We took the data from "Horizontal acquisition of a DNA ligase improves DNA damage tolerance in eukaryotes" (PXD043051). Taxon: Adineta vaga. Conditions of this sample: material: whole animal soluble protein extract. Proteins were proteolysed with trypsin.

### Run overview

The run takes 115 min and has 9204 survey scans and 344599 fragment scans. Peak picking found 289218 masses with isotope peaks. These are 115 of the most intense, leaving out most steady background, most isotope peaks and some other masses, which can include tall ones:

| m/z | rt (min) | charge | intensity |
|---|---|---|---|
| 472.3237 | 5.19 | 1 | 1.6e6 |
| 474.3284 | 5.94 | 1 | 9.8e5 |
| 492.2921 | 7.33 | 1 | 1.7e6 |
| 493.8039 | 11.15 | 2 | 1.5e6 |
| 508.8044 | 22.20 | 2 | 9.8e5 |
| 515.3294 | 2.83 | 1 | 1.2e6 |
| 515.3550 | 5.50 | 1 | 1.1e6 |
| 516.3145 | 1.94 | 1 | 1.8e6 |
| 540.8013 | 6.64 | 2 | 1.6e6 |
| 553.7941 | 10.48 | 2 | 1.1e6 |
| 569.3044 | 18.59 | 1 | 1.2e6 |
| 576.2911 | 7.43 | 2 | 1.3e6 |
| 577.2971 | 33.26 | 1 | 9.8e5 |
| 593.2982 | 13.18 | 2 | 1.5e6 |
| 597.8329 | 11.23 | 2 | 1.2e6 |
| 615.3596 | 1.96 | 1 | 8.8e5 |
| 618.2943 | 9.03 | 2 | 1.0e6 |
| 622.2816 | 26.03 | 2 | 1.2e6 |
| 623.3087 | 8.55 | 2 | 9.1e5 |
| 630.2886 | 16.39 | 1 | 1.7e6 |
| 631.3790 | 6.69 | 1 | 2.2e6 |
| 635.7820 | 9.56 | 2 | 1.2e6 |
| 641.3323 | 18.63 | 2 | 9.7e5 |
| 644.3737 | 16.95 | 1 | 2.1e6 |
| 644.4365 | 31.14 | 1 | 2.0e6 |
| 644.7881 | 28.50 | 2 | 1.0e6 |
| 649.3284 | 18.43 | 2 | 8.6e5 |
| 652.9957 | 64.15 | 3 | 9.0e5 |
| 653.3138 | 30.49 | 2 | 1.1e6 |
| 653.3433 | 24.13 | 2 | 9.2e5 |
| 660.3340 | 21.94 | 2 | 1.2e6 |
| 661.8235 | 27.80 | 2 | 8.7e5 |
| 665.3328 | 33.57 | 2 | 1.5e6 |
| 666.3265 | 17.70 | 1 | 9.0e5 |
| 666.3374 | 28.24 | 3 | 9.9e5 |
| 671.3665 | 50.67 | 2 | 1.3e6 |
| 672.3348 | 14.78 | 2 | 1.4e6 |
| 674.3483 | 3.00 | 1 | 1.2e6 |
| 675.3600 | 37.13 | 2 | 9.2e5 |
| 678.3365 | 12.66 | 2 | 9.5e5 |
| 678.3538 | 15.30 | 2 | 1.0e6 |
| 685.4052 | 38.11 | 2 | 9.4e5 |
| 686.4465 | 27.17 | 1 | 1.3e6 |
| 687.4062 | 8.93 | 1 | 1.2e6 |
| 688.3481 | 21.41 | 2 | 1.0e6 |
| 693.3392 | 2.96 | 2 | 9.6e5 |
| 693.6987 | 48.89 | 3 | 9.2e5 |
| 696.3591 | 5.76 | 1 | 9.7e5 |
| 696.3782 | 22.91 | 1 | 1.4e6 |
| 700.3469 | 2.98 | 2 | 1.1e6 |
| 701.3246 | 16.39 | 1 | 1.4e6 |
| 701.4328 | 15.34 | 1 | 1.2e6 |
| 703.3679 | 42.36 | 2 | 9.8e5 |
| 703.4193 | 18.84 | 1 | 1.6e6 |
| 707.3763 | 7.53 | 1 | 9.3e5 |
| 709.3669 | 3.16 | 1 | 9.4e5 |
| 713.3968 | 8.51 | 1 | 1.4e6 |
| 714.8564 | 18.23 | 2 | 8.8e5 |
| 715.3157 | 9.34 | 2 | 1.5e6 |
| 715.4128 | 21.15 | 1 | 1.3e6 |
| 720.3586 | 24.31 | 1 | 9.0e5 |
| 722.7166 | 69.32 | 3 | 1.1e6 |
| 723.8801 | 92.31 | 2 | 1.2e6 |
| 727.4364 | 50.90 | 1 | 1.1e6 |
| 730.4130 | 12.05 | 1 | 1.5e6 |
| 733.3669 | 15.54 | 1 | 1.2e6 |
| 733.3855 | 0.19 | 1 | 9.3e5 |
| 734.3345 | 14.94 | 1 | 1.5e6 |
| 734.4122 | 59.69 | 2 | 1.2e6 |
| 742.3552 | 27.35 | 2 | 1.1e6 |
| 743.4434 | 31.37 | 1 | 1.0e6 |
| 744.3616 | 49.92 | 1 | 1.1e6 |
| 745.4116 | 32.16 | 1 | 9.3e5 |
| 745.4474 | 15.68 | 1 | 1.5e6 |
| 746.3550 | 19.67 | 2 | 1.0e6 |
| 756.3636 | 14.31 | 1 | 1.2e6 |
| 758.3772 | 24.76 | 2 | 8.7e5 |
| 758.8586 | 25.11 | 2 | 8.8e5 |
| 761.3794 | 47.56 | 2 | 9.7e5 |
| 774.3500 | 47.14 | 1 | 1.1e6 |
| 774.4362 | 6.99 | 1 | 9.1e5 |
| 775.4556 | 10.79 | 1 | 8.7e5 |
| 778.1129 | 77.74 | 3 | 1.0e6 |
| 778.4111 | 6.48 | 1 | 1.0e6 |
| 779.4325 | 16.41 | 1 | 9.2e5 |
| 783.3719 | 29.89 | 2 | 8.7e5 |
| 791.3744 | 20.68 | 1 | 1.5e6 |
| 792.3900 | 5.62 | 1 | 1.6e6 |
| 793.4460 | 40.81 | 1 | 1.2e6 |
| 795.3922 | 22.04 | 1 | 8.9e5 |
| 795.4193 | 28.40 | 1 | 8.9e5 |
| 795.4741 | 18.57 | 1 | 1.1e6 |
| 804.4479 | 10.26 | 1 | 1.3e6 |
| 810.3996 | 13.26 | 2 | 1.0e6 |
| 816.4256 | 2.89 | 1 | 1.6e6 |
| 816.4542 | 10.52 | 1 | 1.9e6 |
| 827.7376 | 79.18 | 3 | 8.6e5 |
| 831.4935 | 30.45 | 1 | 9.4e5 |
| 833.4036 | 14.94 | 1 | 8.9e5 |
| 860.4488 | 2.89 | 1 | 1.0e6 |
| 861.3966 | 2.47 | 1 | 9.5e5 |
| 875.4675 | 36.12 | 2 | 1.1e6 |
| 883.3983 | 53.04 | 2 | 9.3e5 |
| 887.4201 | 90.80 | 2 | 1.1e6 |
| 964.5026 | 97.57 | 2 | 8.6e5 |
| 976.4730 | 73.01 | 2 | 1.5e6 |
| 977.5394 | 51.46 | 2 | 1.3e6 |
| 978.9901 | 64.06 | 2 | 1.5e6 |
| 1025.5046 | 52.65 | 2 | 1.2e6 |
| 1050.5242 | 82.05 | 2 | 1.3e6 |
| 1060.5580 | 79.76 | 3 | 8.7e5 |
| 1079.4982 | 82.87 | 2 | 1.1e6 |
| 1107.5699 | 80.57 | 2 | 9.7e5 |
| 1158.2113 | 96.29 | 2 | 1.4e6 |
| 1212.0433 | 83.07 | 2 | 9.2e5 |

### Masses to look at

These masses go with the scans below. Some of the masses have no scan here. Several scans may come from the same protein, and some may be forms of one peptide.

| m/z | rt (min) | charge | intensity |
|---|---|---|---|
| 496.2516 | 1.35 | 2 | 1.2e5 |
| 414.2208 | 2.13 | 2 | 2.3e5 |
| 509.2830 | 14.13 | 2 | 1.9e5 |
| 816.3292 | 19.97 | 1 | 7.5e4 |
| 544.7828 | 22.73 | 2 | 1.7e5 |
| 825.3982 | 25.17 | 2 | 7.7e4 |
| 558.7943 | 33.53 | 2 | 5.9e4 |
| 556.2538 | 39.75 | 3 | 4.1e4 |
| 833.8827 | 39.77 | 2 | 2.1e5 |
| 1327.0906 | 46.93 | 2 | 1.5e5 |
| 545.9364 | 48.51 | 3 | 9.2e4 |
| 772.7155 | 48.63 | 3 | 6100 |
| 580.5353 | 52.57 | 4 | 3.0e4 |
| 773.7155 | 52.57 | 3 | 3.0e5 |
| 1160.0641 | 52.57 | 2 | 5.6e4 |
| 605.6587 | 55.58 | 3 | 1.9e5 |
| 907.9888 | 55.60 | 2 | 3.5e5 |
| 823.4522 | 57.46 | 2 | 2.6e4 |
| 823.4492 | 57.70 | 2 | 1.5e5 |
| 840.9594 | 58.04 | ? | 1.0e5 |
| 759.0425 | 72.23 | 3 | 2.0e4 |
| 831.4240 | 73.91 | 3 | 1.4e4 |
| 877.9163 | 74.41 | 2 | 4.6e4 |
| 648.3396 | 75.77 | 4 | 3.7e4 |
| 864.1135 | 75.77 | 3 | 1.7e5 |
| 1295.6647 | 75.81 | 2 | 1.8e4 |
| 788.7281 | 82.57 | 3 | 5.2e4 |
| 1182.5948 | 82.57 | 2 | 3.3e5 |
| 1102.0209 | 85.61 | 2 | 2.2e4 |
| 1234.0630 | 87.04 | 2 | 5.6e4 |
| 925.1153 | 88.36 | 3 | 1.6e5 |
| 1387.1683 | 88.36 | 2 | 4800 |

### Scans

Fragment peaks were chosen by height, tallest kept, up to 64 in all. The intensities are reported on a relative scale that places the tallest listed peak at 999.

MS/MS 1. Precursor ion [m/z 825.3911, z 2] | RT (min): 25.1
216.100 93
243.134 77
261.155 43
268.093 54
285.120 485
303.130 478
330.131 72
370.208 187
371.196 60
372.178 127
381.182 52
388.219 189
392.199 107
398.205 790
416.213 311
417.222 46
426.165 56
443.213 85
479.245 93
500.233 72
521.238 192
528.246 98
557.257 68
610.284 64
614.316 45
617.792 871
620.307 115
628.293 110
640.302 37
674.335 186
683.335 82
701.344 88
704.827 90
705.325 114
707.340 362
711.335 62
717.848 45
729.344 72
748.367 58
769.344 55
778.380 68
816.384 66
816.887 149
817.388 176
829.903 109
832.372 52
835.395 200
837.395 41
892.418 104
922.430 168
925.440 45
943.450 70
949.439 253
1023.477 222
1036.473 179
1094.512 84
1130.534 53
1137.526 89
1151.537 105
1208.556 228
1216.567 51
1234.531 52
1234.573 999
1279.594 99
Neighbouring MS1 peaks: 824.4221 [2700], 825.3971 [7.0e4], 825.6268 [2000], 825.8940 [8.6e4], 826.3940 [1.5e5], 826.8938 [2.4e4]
Labelled peaks: y2 +NK 261.16, y3 +M 392.20, y4 +E 521.24, y5 +V 620.31, y6 +Q 748.37, y7 +S 835.40, y8 +S 922.43, y9 +T 1023.48, y10 +A 1094.51, y11 +G 1151.54, y12 +G 1208.56, y13 +A 1279.59, y13(2+) 640.30, y14(2+) +E 704.83, b3 +LQE 371.20, y7-H2O 817.39, b7-NH3 610.28, b8-NH3 711.34, parent-H2O(2+) 816.38, parent-NH3(2+) 816.89, int(SSQ-H2O) 285.12, int(SSQ) 303.13, y14(2+) M+1 705.33
Matches:
1) LQEAGGATSSQVEMNK 0.99

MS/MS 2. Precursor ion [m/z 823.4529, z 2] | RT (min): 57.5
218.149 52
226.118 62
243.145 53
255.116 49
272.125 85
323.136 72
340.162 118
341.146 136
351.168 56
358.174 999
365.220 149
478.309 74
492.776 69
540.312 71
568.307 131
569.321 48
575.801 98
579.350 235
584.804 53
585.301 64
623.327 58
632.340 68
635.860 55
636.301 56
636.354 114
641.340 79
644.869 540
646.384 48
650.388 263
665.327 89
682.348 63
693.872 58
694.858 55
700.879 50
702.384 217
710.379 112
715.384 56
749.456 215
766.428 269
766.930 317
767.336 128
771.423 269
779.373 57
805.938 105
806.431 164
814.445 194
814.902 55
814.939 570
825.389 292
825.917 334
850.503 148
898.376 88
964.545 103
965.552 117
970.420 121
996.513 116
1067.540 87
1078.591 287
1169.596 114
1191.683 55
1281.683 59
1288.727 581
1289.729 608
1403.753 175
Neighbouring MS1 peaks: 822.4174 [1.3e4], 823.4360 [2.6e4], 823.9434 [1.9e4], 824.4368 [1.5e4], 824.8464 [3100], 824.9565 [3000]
Labelled peaks: y2 +AK 218.15, y3 +F 365.22, y4 +L 478.31, y5 +T 579.35, y6 +A 650.39, y7 +V 749.46, y8 +T 850.50, y9 +N 964.55, y10 +N 1078.59, y11 +I 1191.68, y12 +P 1288.73, y12(2+) 644.87, y13 +D 1403.75, y13(2+) 702.38, y14(2+) +K 766.43, b2 +NK 243.15, b3 +D 358.17, b5 +PI 568.31, b6 +N 682.35, b9 +NTV 996.51, b10 +A 1067.54, b11(2+) +T 584.80, b12 +L 1281.68, b12(2+) 641.34, y12-H2O(2+) 635.86, y12-NH3(2+) 636.35, y13-NH3(2+) 693.87, b2-NH3 226.12, b3-H2O 340.16, b3-NH3 341.15, b6-NH3 665.33, b7-NH3 779.37, b11-H2O(2+) 575.80, b12-H2O(2+) 632.34, a5 540.31, parent-H2O(2+) 814.45, parent-NH3(2+) 814.94, b11(2+) M+1 585.30, y14(2+) M+1 766.93, y9 M+1 965.55, y12 M+1 1289.73
Matches:
1) NKDPINNTVATLFAK 0.99

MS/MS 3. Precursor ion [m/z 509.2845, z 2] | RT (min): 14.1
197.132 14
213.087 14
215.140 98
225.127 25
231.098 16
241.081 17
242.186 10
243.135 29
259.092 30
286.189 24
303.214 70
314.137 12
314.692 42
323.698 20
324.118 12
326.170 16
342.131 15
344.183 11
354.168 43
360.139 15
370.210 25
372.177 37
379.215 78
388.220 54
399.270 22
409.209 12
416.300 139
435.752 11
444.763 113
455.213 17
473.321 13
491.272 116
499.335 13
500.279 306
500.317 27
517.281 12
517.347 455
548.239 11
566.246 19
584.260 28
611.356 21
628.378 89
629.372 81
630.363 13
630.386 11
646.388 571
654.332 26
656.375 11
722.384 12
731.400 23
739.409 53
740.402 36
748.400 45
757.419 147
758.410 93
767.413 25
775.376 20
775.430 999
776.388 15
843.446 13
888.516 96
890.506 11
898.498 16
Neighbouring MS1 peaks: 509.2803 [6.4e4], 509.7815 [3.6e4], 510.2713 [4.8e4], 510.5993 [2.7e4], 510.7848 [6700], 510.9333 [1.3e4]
Labelled peaks: y2 +KR 303.21, y3 +L 416.30, y4 +T 517.35, y5 +E 646.39, y5(2+) 323.70, y6 +E 775.43, y6(2+) 388.22, y7 +L 888.52, y7(2+) 444.76, b2 +EL 243.14, b3 +E 372.18, b7 843.45, y2-NH3 286.19, y3-NH3 399.27, y4-H2O 499.34, y4-NH3 500.32, y5-H2O 628.38, y5-H2O(2+) 314.69, y6-H2O 757.42, y6-NH3 758.41, y6-H2O(2+) 379.22, y7-H2O(2+) 435.75, b2-H2O 225.13, b3-H2O 354.17, b5-H2O 584.26, a2 215.14, a3 344.18, parent-H2O(2+) 500.28, int(ET-H2O) 213.09, int(ET) 231.10, int(EE-H2O) 241.08, int(LK) 242.19, int(EE) 259.09, int(EET-H2O) 342.13, int(EET) 360.14
Matches:
1) ELEETLKR 0.99

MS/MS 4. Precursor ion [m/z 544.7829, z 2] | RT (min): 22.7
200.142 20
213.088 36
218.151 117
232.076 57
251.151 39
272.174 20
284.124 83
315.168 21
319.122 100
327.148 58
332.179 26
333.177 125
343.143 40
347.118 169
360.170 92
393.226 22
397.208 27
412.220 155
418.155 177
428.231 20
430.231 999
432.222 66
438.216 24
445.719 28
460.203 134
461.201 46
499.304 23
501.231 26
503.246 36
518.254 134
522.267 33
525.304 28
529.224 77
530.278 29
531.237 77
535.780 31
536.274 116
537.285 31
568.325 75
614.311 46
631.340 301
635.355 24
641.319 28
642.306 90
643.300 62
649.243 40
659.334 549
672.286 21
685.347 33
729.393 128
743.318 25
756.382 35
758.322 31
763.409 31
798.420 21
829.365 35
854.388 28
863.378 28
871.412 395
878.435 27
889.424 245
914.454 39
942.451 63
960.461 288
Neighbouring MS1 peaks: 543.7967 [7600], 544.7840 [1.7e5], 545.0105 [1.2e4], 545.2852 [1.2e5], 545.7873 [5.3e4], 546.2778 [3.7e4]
Labelled peaks: y2 +AK 218.15, y3 +D 333.18, y4 +P 430.23, y6 +WI 729.39, y7 +C(+57.02) 889.42, y8 +A 960.46, b2 +KA 200.14, b3 +C(+57.02) 360.17, b5 +WI 659.33, b6 +P 756.38, b7 +D 871.41, b8 +A 942.45, y3-H2O 315.17, y4-H2O 412.22, y5-H2O 525.30, b3-NH3 343.14, b4-NH3 529.22, b5-H2O 641.32, b5-NH3 642.31, b7-NH3 854.39, a3 332.18, a5 631.34, a8 914.45, parent-H2O(2+) 535.78, parent-NH3(2+) 536.27, int(PD) 213.09, int(AC(+57.02)) 232.08, int(PDA) 284.12, int(C(+57.02)W-CO) 319.12, int(C(+57.02)W) 347.12, int(IPDA) 397.21, int(AC(+57.02)W) 418.16, int(C(+57.02)WI) 460.20, int(AC(+57.02)WI) 531.24
Matches:
1) KAC(+57.02)WIPDAK 0.99

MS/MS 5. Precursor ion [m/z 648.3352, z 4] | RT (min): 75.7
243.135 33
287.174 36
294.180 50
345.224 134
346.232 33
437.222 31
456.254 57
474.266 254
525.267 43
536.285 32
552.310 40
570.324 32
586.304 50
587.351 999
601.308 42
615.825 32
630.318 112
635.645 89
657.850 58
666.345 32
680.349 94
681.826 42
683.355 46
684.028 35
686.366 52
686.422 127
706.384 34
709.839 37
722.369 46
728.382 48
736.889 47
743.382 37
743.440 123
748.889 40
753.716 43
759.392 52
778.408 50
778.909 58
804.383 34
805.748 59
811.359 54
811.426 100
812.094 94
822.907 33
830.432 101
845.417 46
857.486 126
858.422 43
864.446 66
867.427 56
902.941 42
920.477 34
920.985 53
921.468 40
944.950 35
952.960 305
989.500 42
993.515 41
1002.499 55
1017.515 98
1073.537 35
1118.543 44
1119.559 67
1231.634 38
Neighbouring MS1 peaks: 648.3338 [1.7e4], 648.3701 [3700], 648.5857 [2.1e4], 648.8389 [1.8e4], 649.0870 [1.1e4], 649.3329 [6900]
Labelled peaks: y3 +GIR 345.22, y4 +E 474.27, y5 +L 587.35, y5(2+) 294.18, y6 +V 686.42, y7 +G 743.44, y8 +N 857.49, y9 +C(+57.02) 1017.52, y13(2+) 748.89, y16(2+) +LVM 920.48, y18(3+) +AH 683.36, y20(3+) +LD 759.39, y22(3+) +GV 811.43, y23(3+) +G 830.43, b9 864.45, b12 +VMH 1231.63, b13(2+) +Q 680.35, b14(2+) +L 736.89, b16(2+) +TC(+57.02) 867.43, b18(2+) +NG 952.96, b18(3+) 635.65, b19(2+) +V 1002.50, y4-H2O 456.25, y5-NH3 570.32, y19-NH3(2+) 1073.54, b14-NH3(2+) 728.38, b15-H2O(2+) 778.41, b15-NH3(2+) 778.91, b16-H2O(2+) 858.42, int(LE) 243.14, y16(2+) M+1 920.99
Matches:
1) TGGVLDAHLVMHQLTC(+57.02)NGVLEGIR 0.99

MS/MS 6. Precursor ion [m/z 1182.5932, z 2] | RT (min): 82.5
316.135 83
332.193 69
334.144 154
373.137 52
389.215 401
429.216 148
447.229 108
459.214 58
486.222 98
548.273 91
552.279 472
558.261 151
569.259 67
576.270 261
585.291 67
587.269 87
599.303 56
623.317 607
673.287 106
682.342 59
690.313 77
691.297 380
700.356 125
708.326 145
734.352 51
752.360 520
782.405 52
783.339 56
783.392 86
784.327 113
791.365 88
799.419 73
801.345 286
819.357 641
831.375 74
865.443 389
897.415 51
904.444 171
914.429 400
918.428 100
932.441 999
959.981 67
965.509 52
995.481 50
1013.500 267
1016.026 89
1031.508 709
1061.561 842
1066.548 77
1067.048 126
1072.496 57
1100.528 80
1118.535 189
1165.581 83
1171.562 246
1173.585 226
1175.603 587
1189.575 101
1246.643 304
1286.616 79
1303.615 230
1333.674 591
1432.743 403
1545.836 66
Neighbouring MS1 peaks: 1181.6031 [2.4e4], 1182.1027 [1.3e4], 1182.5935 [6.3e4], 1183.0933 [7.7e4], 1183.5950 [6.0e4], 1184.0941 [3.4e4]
Labelled peaks: y3 +NAK 332.19, y4 +G 389.22, y5 +Y 552.28, y6 +A 623.32, y7 +E 752.36, y8 +L 865.44, y10 +PV 1061.56, y11 +N 1175.60, y12 +A 1246.64, y13 +S 1333.67, y14 +V 1432.74, y15 +I 1545.84, y19(2+) 1016.03, y20(2+) +T 1066.55, b3 +TMT 334.14, b4 +L 447.23, b5 +E 576.27, b6 +D 691.30, b7 +Q 819.36, b8 +I 932.44, b9 +V 1031.51, b10 +S 1118.54, b11 +A 1189.58, b12 +N 1303.62, y7-H2O 734.35, b3-H2O 316.14, b4-H2O 429.22, b5-H2O 558.26, b6-H2O 673.29, b7-H2O 801.35, b8-H2O 914.43, b9-H2O 1013.50, b10-H2O 1100.53, b11-H2O 1171.56, a5 548.27, a7 791.37, a8 904.44, parent-H2O(2+) 1173.59, int(EDQ) 373.14, int(LEDQ) 486.22, y20(2+) M+1 1067.05
Matches:
1) TMTLEDQIVSANPVLEAYGNAK 0.99

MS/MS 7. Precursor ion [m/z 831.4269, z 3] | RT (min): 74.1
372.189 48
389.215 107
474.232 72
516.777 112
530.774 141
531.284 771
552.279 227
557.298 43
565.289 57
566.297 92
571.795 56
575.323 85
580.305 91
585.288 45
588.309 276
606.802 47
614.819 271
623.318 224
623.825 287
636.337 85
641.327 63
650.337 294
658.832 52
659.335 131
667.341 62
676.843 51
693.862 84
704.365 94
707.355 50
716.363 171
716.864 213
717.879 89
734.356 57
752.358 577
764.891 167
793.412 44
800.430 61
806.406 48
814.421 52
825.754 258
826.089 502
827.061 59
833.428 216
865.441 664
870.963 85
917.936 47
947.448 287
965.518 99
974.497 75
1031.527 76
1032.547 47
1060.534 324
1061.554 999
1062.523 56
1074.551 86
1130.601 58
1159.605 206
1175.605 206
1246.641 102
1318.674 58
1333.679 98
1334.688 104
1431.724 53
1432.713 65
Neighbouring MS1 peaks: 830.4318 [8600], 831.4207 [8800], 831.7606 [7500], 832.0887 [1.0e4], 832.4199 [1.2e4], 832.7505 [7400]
Against scan 6, this peptide measures about 128.09 Da heavier. The peaks in common include that scan's y4, y5, y6, y7, y8, y10, y11 and y13. Shifted by that mass: that scan's b4 to 575.32 (b5 here), b5 to 704.37 (b6 here), b7 to 947.45 (b8 here), b8 to 1060.53 (b9 here), b9 to 1159.61 (b10 here).
Labelled peaks: y4 389.22, y5 +Y 552.28, y6 +A 623.32, y7 +E 752.36, y8 +L 865.44, y10 +PV 1061.55, y10(2+) 531.28, y11 +N 1175.61, y11(2+) 588.31, y13 +SA 1333.68, y13(2+) 667.34, b5 575.32, b6 +E 704.37, b8 +DQ 947.45, b8(2+) 474.23, b9 +I 1060.53, b9(2+) 530.77, b10 +V 1159.61, b10(2+) 580.31, b11 +S 1246.64, b11(2+) 623.83, b12(2+) +A 659.34, b13 +N 1431.72, b13(2+) 716.36, b14(2+) +P 764.89, b15(2+) +V 814.42, b16(2+) +L 870.96, y4-NH3 372.19, y7-H2O 734.36, y13-NH3(2+) 658.83, b10-NH3(2+) 571.80, b11-H2O(2+) 614.82, b12-H2O(2+) 650.34, b13-H2O(2+) 707.36, a9 1032.55, parent-NH3(3+) 825.75, b13(2+) M+1 716.86, parent-NH3(3+) M+1 826.09, y13 M+1 1334.69
Matches:
1) KTMTLEDQIVSANPVLEAYGNAK 0.99

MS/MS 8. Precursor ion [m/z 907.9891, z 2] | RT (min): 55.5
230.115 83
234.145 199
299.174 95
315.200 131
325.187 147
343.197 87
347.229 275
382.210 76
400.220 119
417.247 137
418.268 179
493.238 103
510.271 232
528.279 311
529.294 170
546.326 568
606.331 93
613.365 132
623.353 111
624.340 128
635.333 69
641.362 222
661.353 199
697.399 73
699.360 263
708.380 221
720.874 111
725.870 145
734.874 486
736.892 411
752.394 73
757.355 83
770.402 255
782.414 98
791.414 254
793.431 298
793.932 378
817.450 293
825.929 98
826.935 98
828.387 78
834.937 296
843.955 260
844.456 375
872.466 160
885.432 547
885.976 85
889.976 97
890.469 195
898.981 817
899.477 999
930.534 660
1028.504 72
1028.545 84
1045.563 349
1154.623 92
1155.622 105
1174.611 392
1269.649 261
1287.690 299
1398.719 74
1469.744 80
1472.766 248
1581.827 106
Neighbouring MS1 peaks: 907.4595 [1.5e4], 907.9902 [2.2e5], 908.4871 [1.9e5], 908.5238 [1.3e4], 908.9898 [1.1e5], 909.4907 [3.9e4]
Labelled peaks: y2 +SK 234.15, y3 +L 347.23, y4 +A 418.27, y5 +Q 546.33, y6 +D 661.35, y7 +R 817.45, y8 +L 930.53, y9 +D 1045.56, y10 +E 1174.61, y11 +L 1287.69, y12(2+) +Q 708.38, y13 +G 1472.77, y13(2+) 736.89, y14(2+) +L 793.43, y15(2+) +T 843.96, y16(2+) +G 872.47, b3 +AGT 230.12, b4 +L 343.20, b5 +G 400.22, b6 +Q 528.28, b7 +L 641.36, b8 +E 770.40, b9 +D 885.43, b11 +LR 1154.62, b12 +D 1269.65, b12(2+) 635.33, b13(2+) +Q 699.36, b14(2+) +A 734.87, b15 +L 1581.83, b15(2+) 791.41, b16(2+) +S 834.94, y5-NH3 529.29, y9-NH3 1028.55, y12-NH3 1398.72, b4-H2O 325.19, b5-H2O 382.21, b6-H2O 510.27, b7-H2O 623.35, b7-NH3 624.34, b8-H2O 752.39, b14-H2O(2+) 725.87, b15-H2O(2+) 782.41, b16-H2O(2+) 825.93, a7 613.37, parent-H2O(2+) 898.98, parent-NH3(2+) 899.48, int(LGQ) 299.17, y14(2+) M+1 793.93, y15(2+) M+1 844.46, b11 M+1 1155.62
Matches:
1) AGTLGQLEDLRDQALSK 0.99

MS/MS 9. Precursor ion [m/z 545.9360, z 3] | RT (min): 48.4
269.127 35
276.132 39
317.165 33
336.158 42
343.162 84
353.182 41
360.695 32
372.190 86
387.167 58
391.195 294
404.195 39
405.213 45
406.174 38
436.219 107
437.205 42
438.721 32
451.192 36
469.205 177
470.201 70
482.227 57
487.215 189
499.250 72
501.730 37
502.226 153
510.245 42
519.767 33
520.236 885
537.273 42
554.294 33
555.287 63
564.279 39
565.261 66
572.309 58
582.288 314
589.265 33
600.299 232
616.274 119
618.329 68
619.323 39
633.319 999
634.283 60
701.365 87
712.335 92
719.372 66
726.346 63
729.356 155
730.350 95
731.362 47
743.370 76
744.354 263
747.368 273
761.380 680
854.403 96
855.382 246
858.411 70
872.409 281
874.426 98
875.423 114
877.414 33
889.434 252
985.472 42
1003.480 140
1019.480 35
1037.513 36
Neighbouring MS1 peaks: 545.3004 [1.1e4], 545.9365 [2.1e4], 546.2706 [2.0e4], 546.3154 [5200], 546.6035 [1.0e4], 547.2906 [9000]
Labelled peaks: y3 +SER 391.20, y4 +E 520.24, y5 +L 633.32, y5(2+) 317.17, y6 +Q 761.38, y7 +Q 889.43, b3 +EKN 372.19, b4 +D 487.22, b5 +L 600.30, b6 +F 747.37, b7 +Q 875.42, b8 +Q 1003.48, y4-H2O 502.23, y6-H2O 743.37, y6-NH3 744.35, y7-NH3 872.41, y7-H2O(2+) 436.22, y8-NH3 1019.48, y8-NH3(2+) 510.25, b4-H2O 469.21, b5-H2O 582.29, b6-H2O 729.36, b6-NH3 730.35, b7-NH3 858.41, b8-H2O 985.47, a6 719.37, int(FQ) 276.13, int(NDL) 343.16, int(FQQ) 404.20, int(QQLE) 499.25
Matches:
1) EKNDLFQQLESER 0.50
2) EKNDIFQQLESER 0.50
These differ only by I and L, which have the same mass.

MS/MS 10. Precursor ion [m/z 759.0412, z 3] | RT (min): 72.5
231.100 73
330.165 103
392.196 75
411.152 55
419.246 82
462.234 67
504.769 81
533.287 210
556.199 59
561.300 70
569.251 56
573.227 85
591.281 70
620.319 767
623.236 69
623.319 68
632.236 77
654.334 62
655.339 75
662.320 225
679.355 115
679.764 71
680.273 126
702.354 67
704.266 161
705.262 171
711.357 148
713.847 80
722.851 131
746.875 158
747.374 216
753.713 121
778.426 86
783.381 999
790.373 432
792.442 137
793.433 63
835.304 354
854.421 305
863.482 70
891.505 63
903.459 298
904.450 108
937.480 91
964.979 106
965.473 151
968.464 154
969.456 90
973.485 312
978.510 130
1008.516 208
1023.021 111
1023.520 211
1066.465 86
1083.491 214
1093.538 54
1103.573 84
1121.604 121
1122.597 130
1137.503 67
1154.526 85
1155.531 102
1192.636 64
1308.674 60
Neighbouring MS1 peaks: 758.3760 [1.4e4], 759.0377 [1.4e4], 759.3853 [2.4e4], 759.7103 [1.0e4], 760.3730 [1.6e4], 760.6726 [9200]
Labelled peaks: y3 +MLR 419.25, y4 +N 533.29, y5 +S 620.32, y6 +Y 783.38, y6(2+) 392.20, y7 +A 854.42, y8 +N 968.46, y9 +D 1083.49, y10 +A 1154.53, y17(2+) 973.49, y18(2+) +V 1023.02, b2 +TE 231.10, b3 +V 330.17, b8 937.48, b9 +A 1008.52, b10 +I 1121.60, b10(2+) 561.30, b11 +A 1192.64, b12(2+) +D 654.33, b13(2+) +N 711.36, b14(2+) +A 746.88, y9-NH3 1066.47, y10-NH3 1137.50, y10-NH3(2+) 569.25, y17-NH3(2+) 964.98, b13-H2O(2+) 702.35, int(PPHLYA) 679.36, b14(2+) M+1 747.37, y17-NH3(2+) M+1 965.47, y18(2+) M+1 1023.52, b10 M+1 1122.60, y10 M+1 1155.53
Matches:
1) TEVPPHLYAIADNAYSNMLR 0.99

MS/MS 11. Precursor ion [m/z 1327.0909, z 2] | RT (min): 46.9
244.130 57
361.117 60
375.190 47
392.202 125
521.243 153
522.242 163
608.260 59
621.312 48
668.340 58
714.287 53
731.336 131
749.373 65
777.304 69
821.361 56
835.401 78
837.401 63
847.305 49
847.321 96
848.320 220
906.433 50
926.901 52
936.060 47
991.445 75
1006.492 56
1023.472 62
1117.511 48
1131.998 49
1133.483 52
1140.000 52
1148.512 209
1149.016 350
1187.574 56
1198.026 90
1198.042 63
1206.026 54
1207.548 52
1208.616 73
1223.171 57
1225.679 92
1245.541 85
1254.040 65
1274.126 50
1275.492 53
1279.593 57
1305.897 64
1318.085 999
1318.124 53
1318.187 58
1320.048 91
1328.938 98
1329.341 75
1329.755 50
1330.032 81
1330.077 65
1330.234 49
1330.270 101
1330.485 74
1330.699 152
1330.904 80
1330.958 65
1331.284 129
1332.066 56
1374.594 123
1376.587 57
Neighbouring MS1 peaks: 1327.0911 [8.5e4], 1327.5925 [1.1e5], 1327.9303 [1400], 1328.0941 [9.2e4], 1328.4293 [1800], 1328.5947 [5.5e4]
Labelled peaks: y3 +MNK 392.20, y4 +E 521.24, y7 +SQV 835.40, y9 +TS 1023.47, y13 1279.59, y21(2+) 1148.51, y22(2+) +D 1206.03, b7 847.32, b10 +RLE 1245.54, b11 +E 1374.59, b23(2+) 1254.04, y2-NH3 244.13, y6-NH3 731.34, y21-NH3(2+) 1140.00, b6-H2O 714.29, parent-H2O(2+) 1318.09, int(MND) 361.12, y21(2+) M+1 1149.02
Matches:
1) ELDEMNDRLEEAGGATSSQVEMNK 0.45
2) EIDEMNDRLEEAGGATSSQVEMNK 0.45
These differ only by I and L, which have the same mass.

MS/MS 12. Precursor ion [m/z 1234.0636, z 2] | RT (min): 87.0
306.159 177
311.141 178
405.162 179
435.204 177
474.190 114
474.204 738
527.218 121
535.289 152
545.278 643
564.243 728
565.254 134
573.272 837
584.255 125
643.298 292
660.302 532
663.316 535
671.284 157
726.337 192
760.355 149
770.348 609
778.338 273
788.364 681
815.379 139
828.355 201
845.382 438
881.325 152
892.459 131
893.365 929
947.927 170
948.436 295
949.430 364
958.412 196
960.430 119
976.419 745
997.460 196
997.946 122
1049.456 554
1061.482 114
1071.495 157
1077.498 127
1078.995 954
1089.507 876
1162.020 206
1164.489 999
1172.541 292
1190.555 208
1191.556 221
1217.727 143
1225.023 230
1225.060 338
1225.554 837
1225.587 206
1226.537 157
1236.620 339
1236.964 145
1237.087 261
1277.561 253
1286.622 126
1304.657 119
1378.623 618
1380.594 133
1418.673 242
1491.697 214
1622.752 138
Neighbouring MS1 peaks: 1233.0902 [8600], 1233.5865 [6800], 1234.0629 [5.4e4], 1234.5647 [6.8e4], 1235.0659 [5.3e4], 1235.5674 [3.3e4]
Labelled peaks: y2 +MR 306.16, y3 +E 435.20, y4 +E 564.24, y5 +V 663.32, y6 +D 778.34, y7 +D 893.37, y9 +GV 1049.46, y10 +D 1164.49, y11 +I 1277.56, y12 +T 1378.62, y13 +L 1491.70, y14 +M 1622.75, y17(2+) +SQG 947.93, y18(2+) +V 997.46, y19(2+) +Y 1079.00, b2 +YF 311.14, b3 +Y 474.20, b4 +V 573.27, b5 +S 660.30, b6 +Q 788.36, b7 +G 845.38, b8 +M 976.42, b9 +L 1089.51, b10 +T 1190.56, b12 +ID 1418.67, b6-H2O 770.35, b7-NH3 828.36, b8-H2O 958.41, b9-H2O 1071.50, b10-H2O 1172.54, b11-NH3 1286.62, a4 545.28, parent-H2O(2+) 1225.06, parent-NH3(2+) 1225.55, y17(2+) M+1 948.44, b10 M+1 1191.56
Matches:
1) YFYVSQGMLTIDGVDDVEEMR 0.99

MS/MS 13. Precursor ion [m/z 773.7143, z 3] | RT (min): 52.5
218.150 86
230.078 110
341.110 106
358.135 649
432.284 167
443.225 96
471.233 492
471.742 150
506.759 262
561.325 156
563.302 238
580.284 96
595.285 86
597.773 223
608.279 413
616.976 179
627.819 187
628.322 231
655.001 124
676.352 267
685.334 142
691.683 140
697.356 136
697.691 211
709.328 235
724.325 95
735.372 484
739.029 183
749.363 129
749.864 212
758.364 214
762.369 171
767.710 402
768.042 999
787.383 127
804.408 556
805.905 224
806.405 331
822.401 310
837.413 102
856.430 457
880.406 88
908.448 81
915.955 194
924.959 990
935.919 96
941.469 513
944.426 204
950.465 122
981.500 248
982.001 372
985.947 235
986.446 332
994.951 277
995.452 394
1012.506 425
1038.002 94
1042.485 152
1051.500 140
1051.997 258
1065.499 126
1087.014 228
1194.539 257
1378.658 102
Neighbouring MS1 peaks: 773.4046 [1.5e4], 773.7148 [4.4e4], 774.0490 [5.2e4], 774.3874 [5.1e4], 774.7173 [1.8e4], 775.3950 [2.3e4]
Labelled peaks: y2 +AK 218.15, y4 +TI 432.28, y5 +E 561.33, y6 +D 676.35, y7 +Q 804.41, y8 +H 941.47, y8(2+) 471.23, y9 +A 1012.51, y9(2+) 506.76, y10(2+) +I 563.30, y11(2+) +E 627.82, y12(2+) +D 685.33, y13(2+) +Q 749.36, y14(2+) +L 805.91, y15(2+) +T 856.43, y16(2+) +H 924.96, y17(2+) +I 981.50, y18(3+) +Q 697.36, y19(3+) +N 735.37, b2 +DN 230.08, b3 +Q 358.14, b5 +IH 608.28, b6 +T 709.33, b8 +LQ 950.47, b9 +D 1065.50, b10 +E 1194.54, b10(2+) 597.77, b12 +IA 1378.66, b13(2+) +H 758.36, b16(2+) +QDE 944.43, b17(2+) +T 994.95, b18(2+) +I 1051.50, b19(2+) +A 1087.01, y7-NH3 787.38, y16-H2O(2+) 915.96, b3-NH3 341.11, b16-NH3(2+) 935.92, b17-H2O(2+) 985.95, b17-NH3(2+) 986.45, b18-H2O(2+) 1042.49, a5 580.28, parent-H2O(3+) 767.71, parent-NH3(3+) 768.04, y11(2+) M+1 628.32, y18(3+) M+1 697.69, y13(2+) M+1 749.86, y14(2+) M+1 806.41, y17(2+) M+1 982.00, b17(2+) M+1 995.45, b18(2+) M+1 1052.00
Matches:
1) DNQIHTLQDEIAHQDETIAK 0.99

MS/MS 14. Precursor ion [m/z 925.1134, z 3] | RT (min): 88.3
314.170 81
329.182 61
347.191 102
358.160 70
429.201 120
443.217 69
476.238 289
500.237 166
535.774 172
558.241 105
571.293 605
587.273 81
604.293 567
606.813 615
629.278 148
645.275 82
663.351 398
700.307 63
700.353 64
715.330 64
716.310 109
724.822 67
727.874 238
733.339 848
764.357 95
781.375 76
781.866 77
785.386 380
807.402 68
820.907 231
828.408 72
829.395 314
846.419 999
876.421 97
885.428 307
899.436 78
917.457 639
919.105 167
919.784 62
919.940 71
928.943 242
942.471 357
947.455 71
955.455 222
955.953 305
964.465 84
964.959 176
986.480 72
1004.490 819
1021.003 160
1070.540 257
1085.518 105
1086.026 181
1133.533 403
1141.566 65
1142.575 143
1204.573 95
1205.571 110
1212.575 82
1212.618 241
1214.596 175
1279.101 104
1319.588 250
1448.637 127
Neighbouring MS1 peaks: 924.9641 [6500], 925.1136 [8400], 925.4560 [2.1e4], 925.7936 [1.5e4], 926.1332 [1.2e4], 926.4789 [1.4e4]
Labelled peaks: y3 +EAK 347.19, y4 +E 476.24, y5 +Q 604.29, y6 +E 733.34, y7 +L 846.42, y8 +A 917.46, y9 +S 1004.49, y10 +E 1133.53, y11 +A 1204.57, y12 +D 1319.59, y13 +E 1448.64, y13(2+) 724.82, y14(2+) +L 781.38, b3 +AEL 314.17, b4 +E 443.22, b6 +KE 700.35, b7 +E 829.40, b8 +L 942.47, b9 +Q 1070.54, b9(2+) 535.77, b10 +A 1141.57, b10(2+) 571.29, b11 +A 1212.62, b11(2+) 606.81, b12(2+) +L 663.35, b13(2+) +E 727.87, b14(2+) +D 785.39, b15(2+) +A 820.91, b16(2+) +E 885.43, b17(2+) +S 928.94, b18(2+) +A 964.47, b19(2+) +L 1021.00, b20(2+) +E 1085.52, y3-H2O 329.18, y5-NH3 587.27, y6-H2O 715.33, y6-NH3 716.31, y7-H2O 828.41, y8-H2O 899.44, y9-H2O 986.48, b16-H2O(2+) 876.42, b17-H2O(2+) 919.94, b18-H2O(2+) 955.46, b18-NH3(2+) 955.95, b22-NH3(2+) 1205.57, parent-H2O(3+) 919.11, int(LED) 358.16, int(ALED) 429.20, int(EELQ) 500.24, b18(2+) M+1 964.96, b20(2+) M+1 1086.03
Matches:
1) AELEKEELQAALEDAESALEQEEAK 0.99

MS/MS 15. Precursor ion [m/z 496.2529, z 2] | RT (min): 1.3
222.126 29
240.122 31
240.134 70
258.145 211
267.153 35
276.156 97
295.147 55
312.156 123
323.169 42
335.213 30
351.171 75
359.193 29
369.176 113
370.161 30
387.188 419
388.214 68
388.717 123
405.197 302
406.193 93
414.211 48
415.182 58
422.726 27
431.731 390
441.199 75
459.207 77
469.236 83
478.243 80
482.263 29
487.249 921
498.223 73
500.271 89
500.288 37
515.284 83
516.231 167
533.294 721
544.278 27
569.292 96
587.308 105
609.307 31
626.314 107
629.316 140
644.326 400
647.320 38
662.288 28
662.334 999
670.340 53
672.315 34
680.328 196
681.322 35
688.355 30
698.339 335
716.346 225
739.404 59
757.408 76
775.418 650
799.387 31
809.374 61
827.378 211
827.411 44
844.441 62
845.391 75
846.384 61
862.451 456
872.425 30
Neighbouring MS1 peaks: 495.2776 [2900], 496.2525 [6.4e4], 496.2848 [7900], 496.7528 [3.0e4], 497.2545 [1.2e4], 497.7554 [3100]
Labelled peaks: y2 +EK 276.16, y3 +E 405.20, y4 +K 533.29, y4(2+) 267.15, y5 +E 662.33, y6 +L 775.42, y6(2+) 388.21, y7 +S 862.45, y7(2+) 431.73, b4 459.21, b5 +K 587.31, b6 +E 716.35, b7 +E 845.39, y2-H2O 258.15, y3-H2O 387.19, y4-H2O 515.28, y5-H2O 644.33, y6-H2O 757.41, y7-H2O 844.44, y7-H2O(2+) 422.73, b3-H2O 312.16, b4-H2O 441.20, b5-H2O 569.29, b6-H2O 698.34, b7-H2O 827.38, a6 688.36, parent-H2O(2+) 487.25, int(LEKE) 500.27, int(EKEE) 516.23
Matches:
1) ESLEKEEK 0.99

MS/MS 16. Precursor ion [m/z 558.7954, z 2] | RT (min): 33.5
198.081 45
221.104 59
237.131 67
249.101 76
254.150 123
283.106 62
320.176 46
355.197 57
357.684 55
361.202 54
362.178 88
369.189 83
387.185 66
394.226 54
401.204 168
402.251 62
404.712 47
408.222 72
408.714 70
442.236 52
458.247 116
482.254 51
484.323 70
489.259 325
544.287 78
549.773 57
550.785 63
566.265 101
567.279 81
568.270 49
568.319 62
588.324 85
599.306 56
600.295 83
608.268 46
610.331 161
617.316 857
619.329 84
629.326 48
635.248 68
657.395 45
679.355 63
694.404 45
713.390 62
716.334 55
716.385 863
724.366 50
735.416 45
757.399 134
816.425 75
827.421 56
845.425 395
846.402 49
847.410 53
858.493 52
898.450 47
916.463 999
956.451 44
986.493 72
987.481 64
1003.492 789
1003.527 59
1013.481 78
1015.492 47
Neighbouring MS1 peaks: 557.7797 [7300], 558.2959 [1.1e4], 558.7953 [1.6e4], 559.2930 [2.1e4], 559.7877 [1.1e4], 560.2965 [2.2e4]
Labelled peaks: y2 +WR 361.20, y3 +Q 489.26, y4 +Q 617.32, y5 +V 716.39, y6 +E 845.43, y7 +A 916.46, y8 +S 1003.49, b4 401.20, y4-H2O 599.31, y4-NH3 600.30, y6-H2O 827.42, y7-H2O 898.45, b3-H2O 254.15, int(SAEV) 387.19
Matches:
1) LSAEVQQWR 0.99

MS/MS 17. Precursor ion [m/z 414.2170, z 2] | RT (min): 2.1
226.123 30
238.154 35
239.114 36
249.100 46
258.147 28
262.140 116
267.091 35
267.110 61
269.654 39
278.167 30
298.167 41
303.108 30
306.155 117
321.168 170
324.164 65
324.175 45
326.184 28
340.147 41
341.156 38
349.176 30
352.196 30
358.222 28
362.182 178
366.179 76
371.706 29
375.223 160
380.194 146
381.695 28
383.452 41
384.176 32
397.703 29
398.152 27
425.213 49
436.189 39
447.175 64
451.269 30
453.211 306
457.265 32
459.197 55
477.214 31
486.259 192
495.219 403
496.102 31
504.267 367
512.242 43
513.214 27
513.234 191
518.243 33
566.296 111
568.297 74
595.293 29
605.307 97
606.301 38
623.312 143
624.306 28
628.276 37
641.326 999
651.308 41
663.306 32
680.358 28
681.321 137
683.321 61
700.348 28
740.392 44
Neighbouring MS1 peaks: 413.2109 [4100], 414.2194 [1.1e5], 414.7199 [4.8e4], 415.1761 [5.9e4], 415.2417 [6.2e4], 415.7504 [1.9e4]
Labelled peaks: y2 +DK 262.14, y3 +L 375.22, y4 +E 504.27, y5 +H 641.33, y5(2+) 321.17, y6 +V 740.39, b3 +SVH 324.16, b4 +E 453.21, b5 +L 566.30, b6 +D 681.32, y4-H2O 486.26, y5-H2O 623.31, y5-NH3 624.31, y6-NH3(2+) 362.18, b3-H2O 306.16, b6-H2O 663.31, a4 425.21, int(HE-CO) 239.11, int(HE-H2O) 249.10, int(HE) 267.11, int(VHE) 366.18, int(HEL) 380.19, int(HELD) 495.22
Matches:
1) SVHELDK 0.99

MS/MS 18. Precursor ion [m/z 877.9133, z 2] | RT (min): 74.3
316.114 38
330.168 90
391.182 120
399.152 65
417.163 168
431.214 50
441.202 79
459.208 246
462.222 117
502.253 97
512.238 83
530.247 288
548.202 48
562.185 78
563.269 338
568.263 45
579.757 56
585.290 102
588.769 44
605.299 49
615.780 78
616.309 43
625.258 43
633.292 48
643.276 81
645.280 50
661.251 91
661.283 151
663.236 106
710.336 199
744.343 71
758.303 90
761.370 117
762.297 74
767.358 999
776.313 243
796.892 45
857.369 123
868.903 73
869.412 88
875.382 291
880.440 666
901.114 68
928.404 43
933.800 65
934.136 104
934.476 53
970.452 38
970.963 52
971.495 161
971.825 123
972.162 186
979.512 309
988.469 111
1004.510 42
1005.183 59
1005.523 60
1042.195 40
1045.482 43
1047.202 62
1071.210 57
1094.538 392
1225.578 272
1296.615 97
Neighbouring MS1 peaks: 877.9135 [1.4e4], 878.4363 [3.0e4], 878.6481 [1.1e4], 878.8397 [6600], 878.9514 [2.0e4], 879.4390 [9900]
Labelled peaks: y3 +DEK 391.18, y4 +A 462.22, y5 +T 563.27, y6 +F 710.34, y7 +G 767.36, y8 +L 880.44, y9 +V 979.51, y10 +D 1094.54, y11 +M 1225.58, y12 +A 1296.62, b3 +LTD 330.17, b4 +E 459.21, b5 +A 530.25, b6 +M 661.28, b7 +D 776.31, b8 +V 875.38, b9 +L 988.47, b10 +G 1045.48, b4-H2O 441.20, b5-H2O 512.24, b6-H2O 643.28, b7-H2O 758.30, b8-H2O 857.37, b9-H2O 970.45, a4 431.21, a5 502.25, a6 633.29, parent-H2O(2+) 868.90, int(DEA) 316.11, int(TDEA) 417.16, parent-H2O(2+) M+1 869.41
Matches:
1) LTDEAMDVLGFTADEK 0.99

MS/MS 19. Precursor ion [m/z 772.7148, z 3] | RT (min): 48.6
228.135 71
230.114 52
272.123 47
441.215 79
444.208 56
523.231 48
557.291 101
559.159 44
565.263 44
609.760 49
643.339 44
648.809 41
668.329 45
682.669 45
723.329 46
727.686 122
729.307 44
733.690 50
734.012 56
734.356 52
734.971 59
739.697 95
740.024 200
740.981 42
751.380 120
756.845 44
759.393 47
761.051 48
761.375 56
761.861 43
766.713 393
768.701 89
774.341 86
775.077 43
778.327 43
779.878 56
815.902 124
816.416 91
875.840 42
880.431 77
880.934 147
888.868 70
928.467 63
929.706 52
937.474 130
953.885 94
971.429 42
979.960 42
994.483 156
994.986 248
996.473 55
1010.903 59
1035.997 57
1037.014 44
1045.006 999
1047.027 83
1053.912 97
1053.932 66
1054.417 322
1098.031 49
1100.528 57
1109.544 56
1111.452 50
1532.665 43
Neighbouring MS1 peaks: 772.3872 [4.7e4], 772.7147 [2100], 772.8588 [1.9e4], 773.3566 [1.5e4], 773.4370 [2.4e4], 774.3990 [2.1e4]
Labelled peaks: y7 759.39, y14(2+) 751.38, y15(2+) +E 815.90, y16(2+) +E 880.43, y18(2+) +DL 994.48, y19(2+) +T 1045.01, b2 +VQ 228.14, b4 +TD 444.21, b5 +L 557.29, y17-NH3(2+) 928.47, y19-H2O(2+) 1036.00, y20-NH3(2+) 1100.53, b6-H2O 668.33, parent-H2O(3+) 766.71, y16(2+) M+1 880.93, y18(2+) M+1 994.99
Matches:
1) VQTDLEESAERADIAENQLGK 0.90

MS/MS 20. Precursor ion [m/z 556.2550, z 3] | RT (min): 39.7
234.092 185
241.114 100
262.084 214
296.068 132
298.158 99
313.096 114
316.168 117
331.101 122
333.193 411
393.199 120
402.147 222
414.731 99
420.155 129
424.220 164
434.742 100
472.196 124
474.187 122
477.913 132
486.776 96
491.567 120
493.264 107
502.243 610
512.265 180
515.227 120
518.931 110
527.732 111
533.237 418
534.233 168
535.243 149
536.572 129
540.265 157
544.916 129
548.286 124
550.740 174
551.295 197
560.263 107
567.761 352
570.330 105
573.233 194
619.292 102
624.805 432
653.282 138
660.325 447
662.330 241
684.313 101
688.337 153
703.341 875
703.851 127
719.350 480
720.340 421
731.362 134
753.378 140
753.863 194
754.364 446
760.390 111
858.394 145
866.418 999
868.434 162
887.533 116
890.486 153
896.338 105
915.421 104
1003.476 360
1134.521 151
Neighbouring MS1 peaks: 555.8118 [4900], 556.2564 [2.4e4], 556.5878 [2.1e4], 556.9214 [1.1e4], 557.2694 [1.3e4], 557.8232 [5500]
Labelled peaks: y2 +WK 333.19, y4 +SQ 548.29, y5 +N 662.33, y6 +G 719.35, y7 +F 866.42, y8 +H 1003.48, y8(2+) 502.24, y9 +M 1134.52, y9(2+) 567.76, y12(2+) +SAI 703.34, y13(2+) +T 753.86, b2 +C(+57.02)T 262.08, b4 +SA 420.16, b5 +I 533.24, y2-NH3 316.17, b4-H2O 402.15, b5-H2O 515.23, a2 234.09
Matches:
1) C(+57.02)TSAIMHFGNSQWK 0.99

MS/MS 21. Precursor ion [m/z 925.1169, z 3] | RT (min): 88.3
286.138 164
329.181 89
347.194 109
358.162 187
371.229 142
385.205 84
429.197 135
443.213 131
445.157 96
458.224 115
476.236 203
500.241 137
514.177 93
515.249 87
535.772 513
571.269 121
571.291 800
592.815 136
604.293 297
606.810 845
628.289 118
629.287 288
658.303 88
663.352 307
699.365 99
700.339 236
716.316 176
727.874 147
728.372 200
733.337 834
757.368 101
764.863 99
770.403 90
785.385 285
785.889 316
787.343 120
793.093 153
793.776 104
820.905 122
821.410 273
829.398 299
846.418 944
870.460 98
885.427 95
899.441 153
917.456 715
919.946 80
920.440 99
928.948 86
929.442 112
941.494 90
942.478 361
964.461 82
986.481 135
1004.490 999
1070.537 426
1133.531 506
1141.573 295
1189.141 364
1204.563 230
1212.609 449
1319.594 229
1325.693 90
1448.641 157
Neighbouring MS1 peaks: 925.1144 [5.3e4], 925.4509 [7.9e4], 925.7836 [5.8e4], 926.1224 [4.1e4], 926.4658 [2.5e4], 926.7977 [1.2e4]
The same precursor as scan 14 and at about the same time. The peaks in common include that scan's y6, y7, y8, y9, y10, y11, y12 and y13.
Labelled peaks: y3 +EAK 347.19, y4 +E 476.24, y5 +Q 604.29, y6 +E 733.34, y7 +L 846.42, y8 +A 917.46, y9 +S 1004.49, y10 +E 1133.53, y11 +A 1204.56, y12 +D 1319.59, y13 +E 1448.64, b4 443.21, b7 +KEE 829.40, b8 +L 942.48, b9 +Q 1070.54, b9(2+) 535.77, b10 +A 1141.57, b10(2+) 571.29, b11 +A 1212.61, b11(2+) 606.81, b12 +L 1325.69, b12(2+) 663.35, b13(2+) +E 727.87, b14(2+) +D 785.39, b15(2+) +A 820.91, b16(2+) +E 885.43, b17(2+) +S 928.95, b18(2+) +A 964.46, y3-H2O 329.18, y4-H2O 458.22, y6-NH3 716.32, y8-H2O 899.44, y9-H2O 986.48, int(LED) 358.16, int(LEK) 371.23, int(AALE) 385.21, int(ALED) 429.20, int(EDAE) 445.16, b13(2+) M+1 728.37, b14(2+) M+1 785.89, b17(2+) M+1 929.44
Matches:
1) AELEKEELQAALEDAESALEQEEAK 0.99

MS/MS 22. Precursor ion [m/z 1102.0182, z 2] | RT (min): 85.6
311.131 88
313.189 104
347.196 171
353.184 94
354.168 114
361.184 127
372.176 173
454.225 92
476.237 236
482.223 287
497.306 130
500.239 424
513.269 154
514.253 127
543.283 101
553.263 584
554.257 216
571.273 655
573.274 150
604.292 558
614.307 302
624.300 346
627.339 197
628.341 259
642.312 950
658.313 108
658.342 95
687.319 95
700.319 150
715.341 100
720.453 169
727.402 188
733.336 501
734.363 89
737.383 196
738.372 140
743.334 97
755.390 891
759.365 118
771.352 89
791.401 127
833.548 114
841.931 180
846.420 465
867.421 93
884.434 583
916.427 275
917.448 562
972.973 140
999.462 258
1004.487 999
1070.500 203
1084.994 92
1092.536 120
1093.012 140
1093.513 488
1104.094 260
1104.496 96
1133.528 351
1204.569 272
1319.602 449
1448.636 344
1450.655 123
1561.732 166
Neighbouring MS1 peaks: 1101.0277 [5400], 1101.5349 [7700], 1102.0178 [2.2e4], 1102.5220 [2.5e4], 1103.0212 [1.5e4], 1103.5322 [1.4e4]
Against scan 14, this peptide measures about 570.30 Da lighter. Recurring here: that scan's y6, y7, y8, y9, y10, y11, y12 and y13. Shifted by that mass: that scan's b8 to 372.18 (b3 here), b9 to 500.24 (b4 here), b10 to 571.27 (b5 here), b11 to 642.31 (b6 here).
Labelled peaks: y3 +EAK 347.20, y4 +E 476.24, y5 +Q 604.29, y6 +E 733.34, y7 +L 846.42, y8 +A 917.45, y9 +S 1004.49, y10 +E 1133.53, y11 +A 1204.57, y12 +D 1319.60, y13 +E 1448.64, y14 +L 1561.73, y17(2+) +QAA 916.43, y18(2+) +L 972.97, b3 +EEL 372.18, b4 +Q 500.24, b5 +A 571.27, b6 +A 642.31, b7 +L 755.39, b8 +E 884.43, b9 +D 999.46, b10 +A 1070.50, b3-H2O 354.17, b4-H2O 482.22, b5-H2O 553.26, b6-H2O 624.30, b7-H2O 737.38, b7-NH3 738.37, b8-NH3 867.42, a7 727.40, parent-H2O(2+) 1093.01, parent-NH3(2+) 1093.51, int(LQA) 313.19
Matches:
1) EELQAALEDAESALEQEEAK 0.99

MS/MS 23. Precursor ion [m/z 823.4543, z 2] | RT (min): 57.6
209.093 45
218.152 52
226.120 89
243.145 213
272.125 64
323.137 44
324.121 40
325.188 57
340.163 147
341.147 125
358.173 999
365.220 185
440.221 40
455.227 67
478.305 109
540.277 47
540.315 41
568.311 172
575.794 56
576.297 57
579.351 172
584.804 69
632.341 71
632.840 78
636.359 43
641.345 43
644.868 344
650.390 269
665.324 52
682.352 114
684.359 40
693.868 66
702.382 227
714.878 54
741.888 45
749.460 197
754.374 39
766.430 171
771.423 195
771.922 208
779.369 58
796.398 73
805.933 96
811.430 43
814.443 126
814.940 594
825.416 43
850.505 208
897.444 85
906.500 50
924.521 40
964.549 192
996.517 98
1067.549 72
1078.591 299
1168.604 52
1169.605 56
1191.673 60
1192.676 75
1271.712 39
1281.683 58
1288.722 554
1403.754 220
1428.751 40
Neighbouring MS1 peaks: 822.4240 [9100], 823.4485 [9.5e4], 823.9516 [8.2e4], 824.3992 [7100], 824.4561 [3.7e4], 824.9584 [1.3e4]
Same precursor as scan 2 and at about the same time. Shared peaks include that scan's y9, y10, y11, y12, y12(2+), y13, y13(2+) and y14(2+).
Labelled peaks: y2 +AK 218.15, y3 +F 365.22, y4 +L 478.31, y5 +T 579.35, y6 +A 650.39, y7 +V 749.46, y8 +T 850.51, y9 +N 964.55, y10 +N 1078.59, y11 +I 1191.67, y12 +P 1288.72, y12(2+) 644.87, y13 +D 1403.75, y13(2+) 702.38, y14(2+) +K 766.43, b2 +NK 243.15, b3 +D 358.17, b4 +P 455.23, b5 +I 568.31, b6 +N 682.35, b7 +N 796.40, b8 +T 897.44, b9 +V 996.52, b10 +A 1067.55, b11 +T 1168.60, b11(2+) 584.80, b12 +L 1281.68, b12(2+) 641.35, b13 +F 1428.75, b13(2+) 714.88, y12-NH3 1271.71, y12-NH3(2+) 636.36, y13-NH3(2+) 693.87, b2-NH3 226.12, b3-H2O 340.16, b3-NH3 341.15, b6-NH3 665.32, b7-NH3 779.37, b8-H2O(2+) 440.22, b11-H2O(2+) 575.79, b12-H2O(2+) 632.34, b14-NH3(2+) 741.89, a5 540.32, parent-H2O(2+) 814.44, parent-NH3(2+) 814.94, int(PIN) 325.19, int(PINNT) 540.28, b11-H2O(2+) M+1 576.30, b12-H2O(2+) M+1 632.84, b11 M+1 1169.61, y11 M+1 1192.68
Matches:
1) NKDPINNTVATLFAK 0.99

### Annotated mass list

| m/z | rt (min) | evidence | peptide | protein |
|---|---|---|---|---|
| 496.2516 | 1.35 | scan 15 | ESLEKEEK | a variant or close relative of Myosin heavy chain (A0A814KYG7) |
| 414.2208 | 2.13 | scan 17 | SVHELDK | a variant or close relative of Myosin heavy chain (A0A814KYG7) |
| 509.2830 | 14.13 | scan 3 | ELEETLKR | a variant or close relative of Myosin heavy chain (A0A814KYG7) |
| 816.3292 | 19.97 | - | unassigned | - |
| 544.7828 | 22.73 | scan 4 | KAC(+57.02)WIPDAK | a variant or close relative of Myosin heavy chain (A0A814KYG7) |
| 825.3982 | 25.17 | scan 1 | LQEAGGATSSQVEMNK | a variant or close relative of Myosin heavy chain (A0A814KYG7) |
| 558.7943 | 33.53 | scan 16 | LSAEVQQWR | a variant or close relative of Myosin heavy chain (A0A814KYG7) |
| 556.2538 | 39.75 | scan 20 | C(+57.02)TSAIMHFGNSQWK | a variant or close relative of Myosin heavy chain (A0A814KYG7) |
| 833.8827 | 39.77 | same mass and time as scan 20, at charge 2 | C(+57.02)TSAIMHFGNSQWK | a variant or close relative of Myosin heavy chain (A0A814KYG7) |
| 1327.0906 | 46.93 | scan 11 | ELDEMNDRLEEAGGATSSQVEMNK (I or L uncertain) | a variant or close relative of Myosin heavy chain (A0A814KYG7) |
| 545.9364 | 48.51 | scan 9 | EKNDLFQQLESER (I or L uncertain) | a variant or close relative of Myosin heavy chain (A0A814KYG7) |
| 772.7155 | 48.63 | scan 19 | VQTDLEESAERADIAENQLGK | a variant or close relative of Myosin heavy chain (A0A814KYG7) |
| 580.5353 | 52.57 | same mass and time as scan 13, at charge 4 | DNQIHTLQDEIAHQDETIAK | a variant or close relative of Myosin heavy chain (A0A814KYG7) |
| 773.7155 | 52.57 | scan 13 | DNQIHTLQDEIAHQDETIAK | a variant or close relative of Myosin heavy chain (A0A814KYG7) |
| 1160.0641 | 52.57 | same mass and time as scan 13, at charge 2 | DNQIHTLQDEIAHQDETIAK | a variant or close relative of Myosin heavy chain (A0A814KYG7) |
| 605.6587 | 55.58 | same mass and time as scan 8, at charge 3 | AGTLGQLEDLRDQALSK | a variant or close relative of Myosin heavy chain (A0A814KYG7) |
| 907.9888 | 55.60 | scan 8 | AGTLGQLEDLRDQALSK | a variant or close relative of Myosin heavy chain (A0A814KYG7) |
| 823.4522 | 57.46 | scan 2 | NKDPINNTVATLFAK | a variant or close relative of Myosin heavy chain (A0A814KYG7) |
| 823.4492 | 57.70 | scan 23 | NKDPINNTVATLFAK | a variant or close relative of Myosin heavy chain (A0A814KYG7) |
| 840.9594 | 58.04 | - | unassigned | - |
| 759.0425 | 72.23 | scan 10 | TEVPPHLYAIADNAYSNMLR | a variant or close relative of Myosin heavy chain (A0A814KYG7) |
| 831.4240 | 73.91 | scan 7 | KTMTLEDQIVSANPVLEAYGNAK | a variant or close relative of Myosin heavy chain (A0A814KYG7) |
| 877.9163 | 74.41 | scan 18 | LTDEAMDVLGFTADEK | a variant or close relative of Myosin heavy chain (A0A814KYG7) |
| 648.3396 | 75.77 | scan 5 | TGGVLDAHLVMHQLTC(+57.02)NGVLEGIR | a variant or close relative of Myosin heavy chain (A0A814KYG7) |
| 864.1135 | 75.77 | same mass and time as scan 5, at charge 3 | TGGVLDAHLVMHQLTC(+57.02)NGVLEGIR | a variant or close relative of Myosin heavy chain (A0A814KYG7) |
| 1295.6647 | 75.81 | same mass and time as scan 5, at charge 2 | TGGVLDAHLVMHQLTC(+57.02)NGVLEGIR | a variant or close relative of Myosin heavy chain (A0A814KYG7) |
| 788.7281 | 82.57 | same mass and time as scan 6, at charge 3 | TMTLEDQIVSANPVLEAYGNAK | a variant or close relative of Myosin heavy chain (A0A814KYG7) |
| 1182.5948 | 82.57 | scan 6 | TMTLEDQIVSANPVLEAYGNAK | a variant or close relative of Myosin heavy chain (A0A814KYG7) |
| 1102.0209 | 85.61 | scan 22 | EELQAALEDAESALEQEEAK | a variant or close relative of Myosin heavy chain (A0A814KYG7) |
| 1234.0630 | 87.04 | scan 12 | YFYVSQGMLTIDGVDDVEEMR | a variant or close relative of Myosin heavy chain (A0A814KYG7) |
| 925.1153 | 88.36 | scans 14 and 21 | AELEKEELQAALEDAESALEQEEAK | a variant or close relative of Myosin heavy chain (A0A814KYG7) |
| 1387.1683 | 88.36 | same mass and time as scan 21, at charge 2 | AELEKEELQAALEDAESALEQEEAK | a variant or close relative of Myosin heavy chain (A0A814KYG7) |

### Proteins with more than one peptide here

- Scans 1, 2, 3, 4, 5, 6, 7, 8, 9, 10, 11, 12, 13, 14, 15, 16, 17, 18, 19, 20, 21, 22 and 23: 21 peptides of Myosin heavy chain (EDS130_LOCUS17796, A0A814KYG7, Adineta ricciae) or of its close relatives.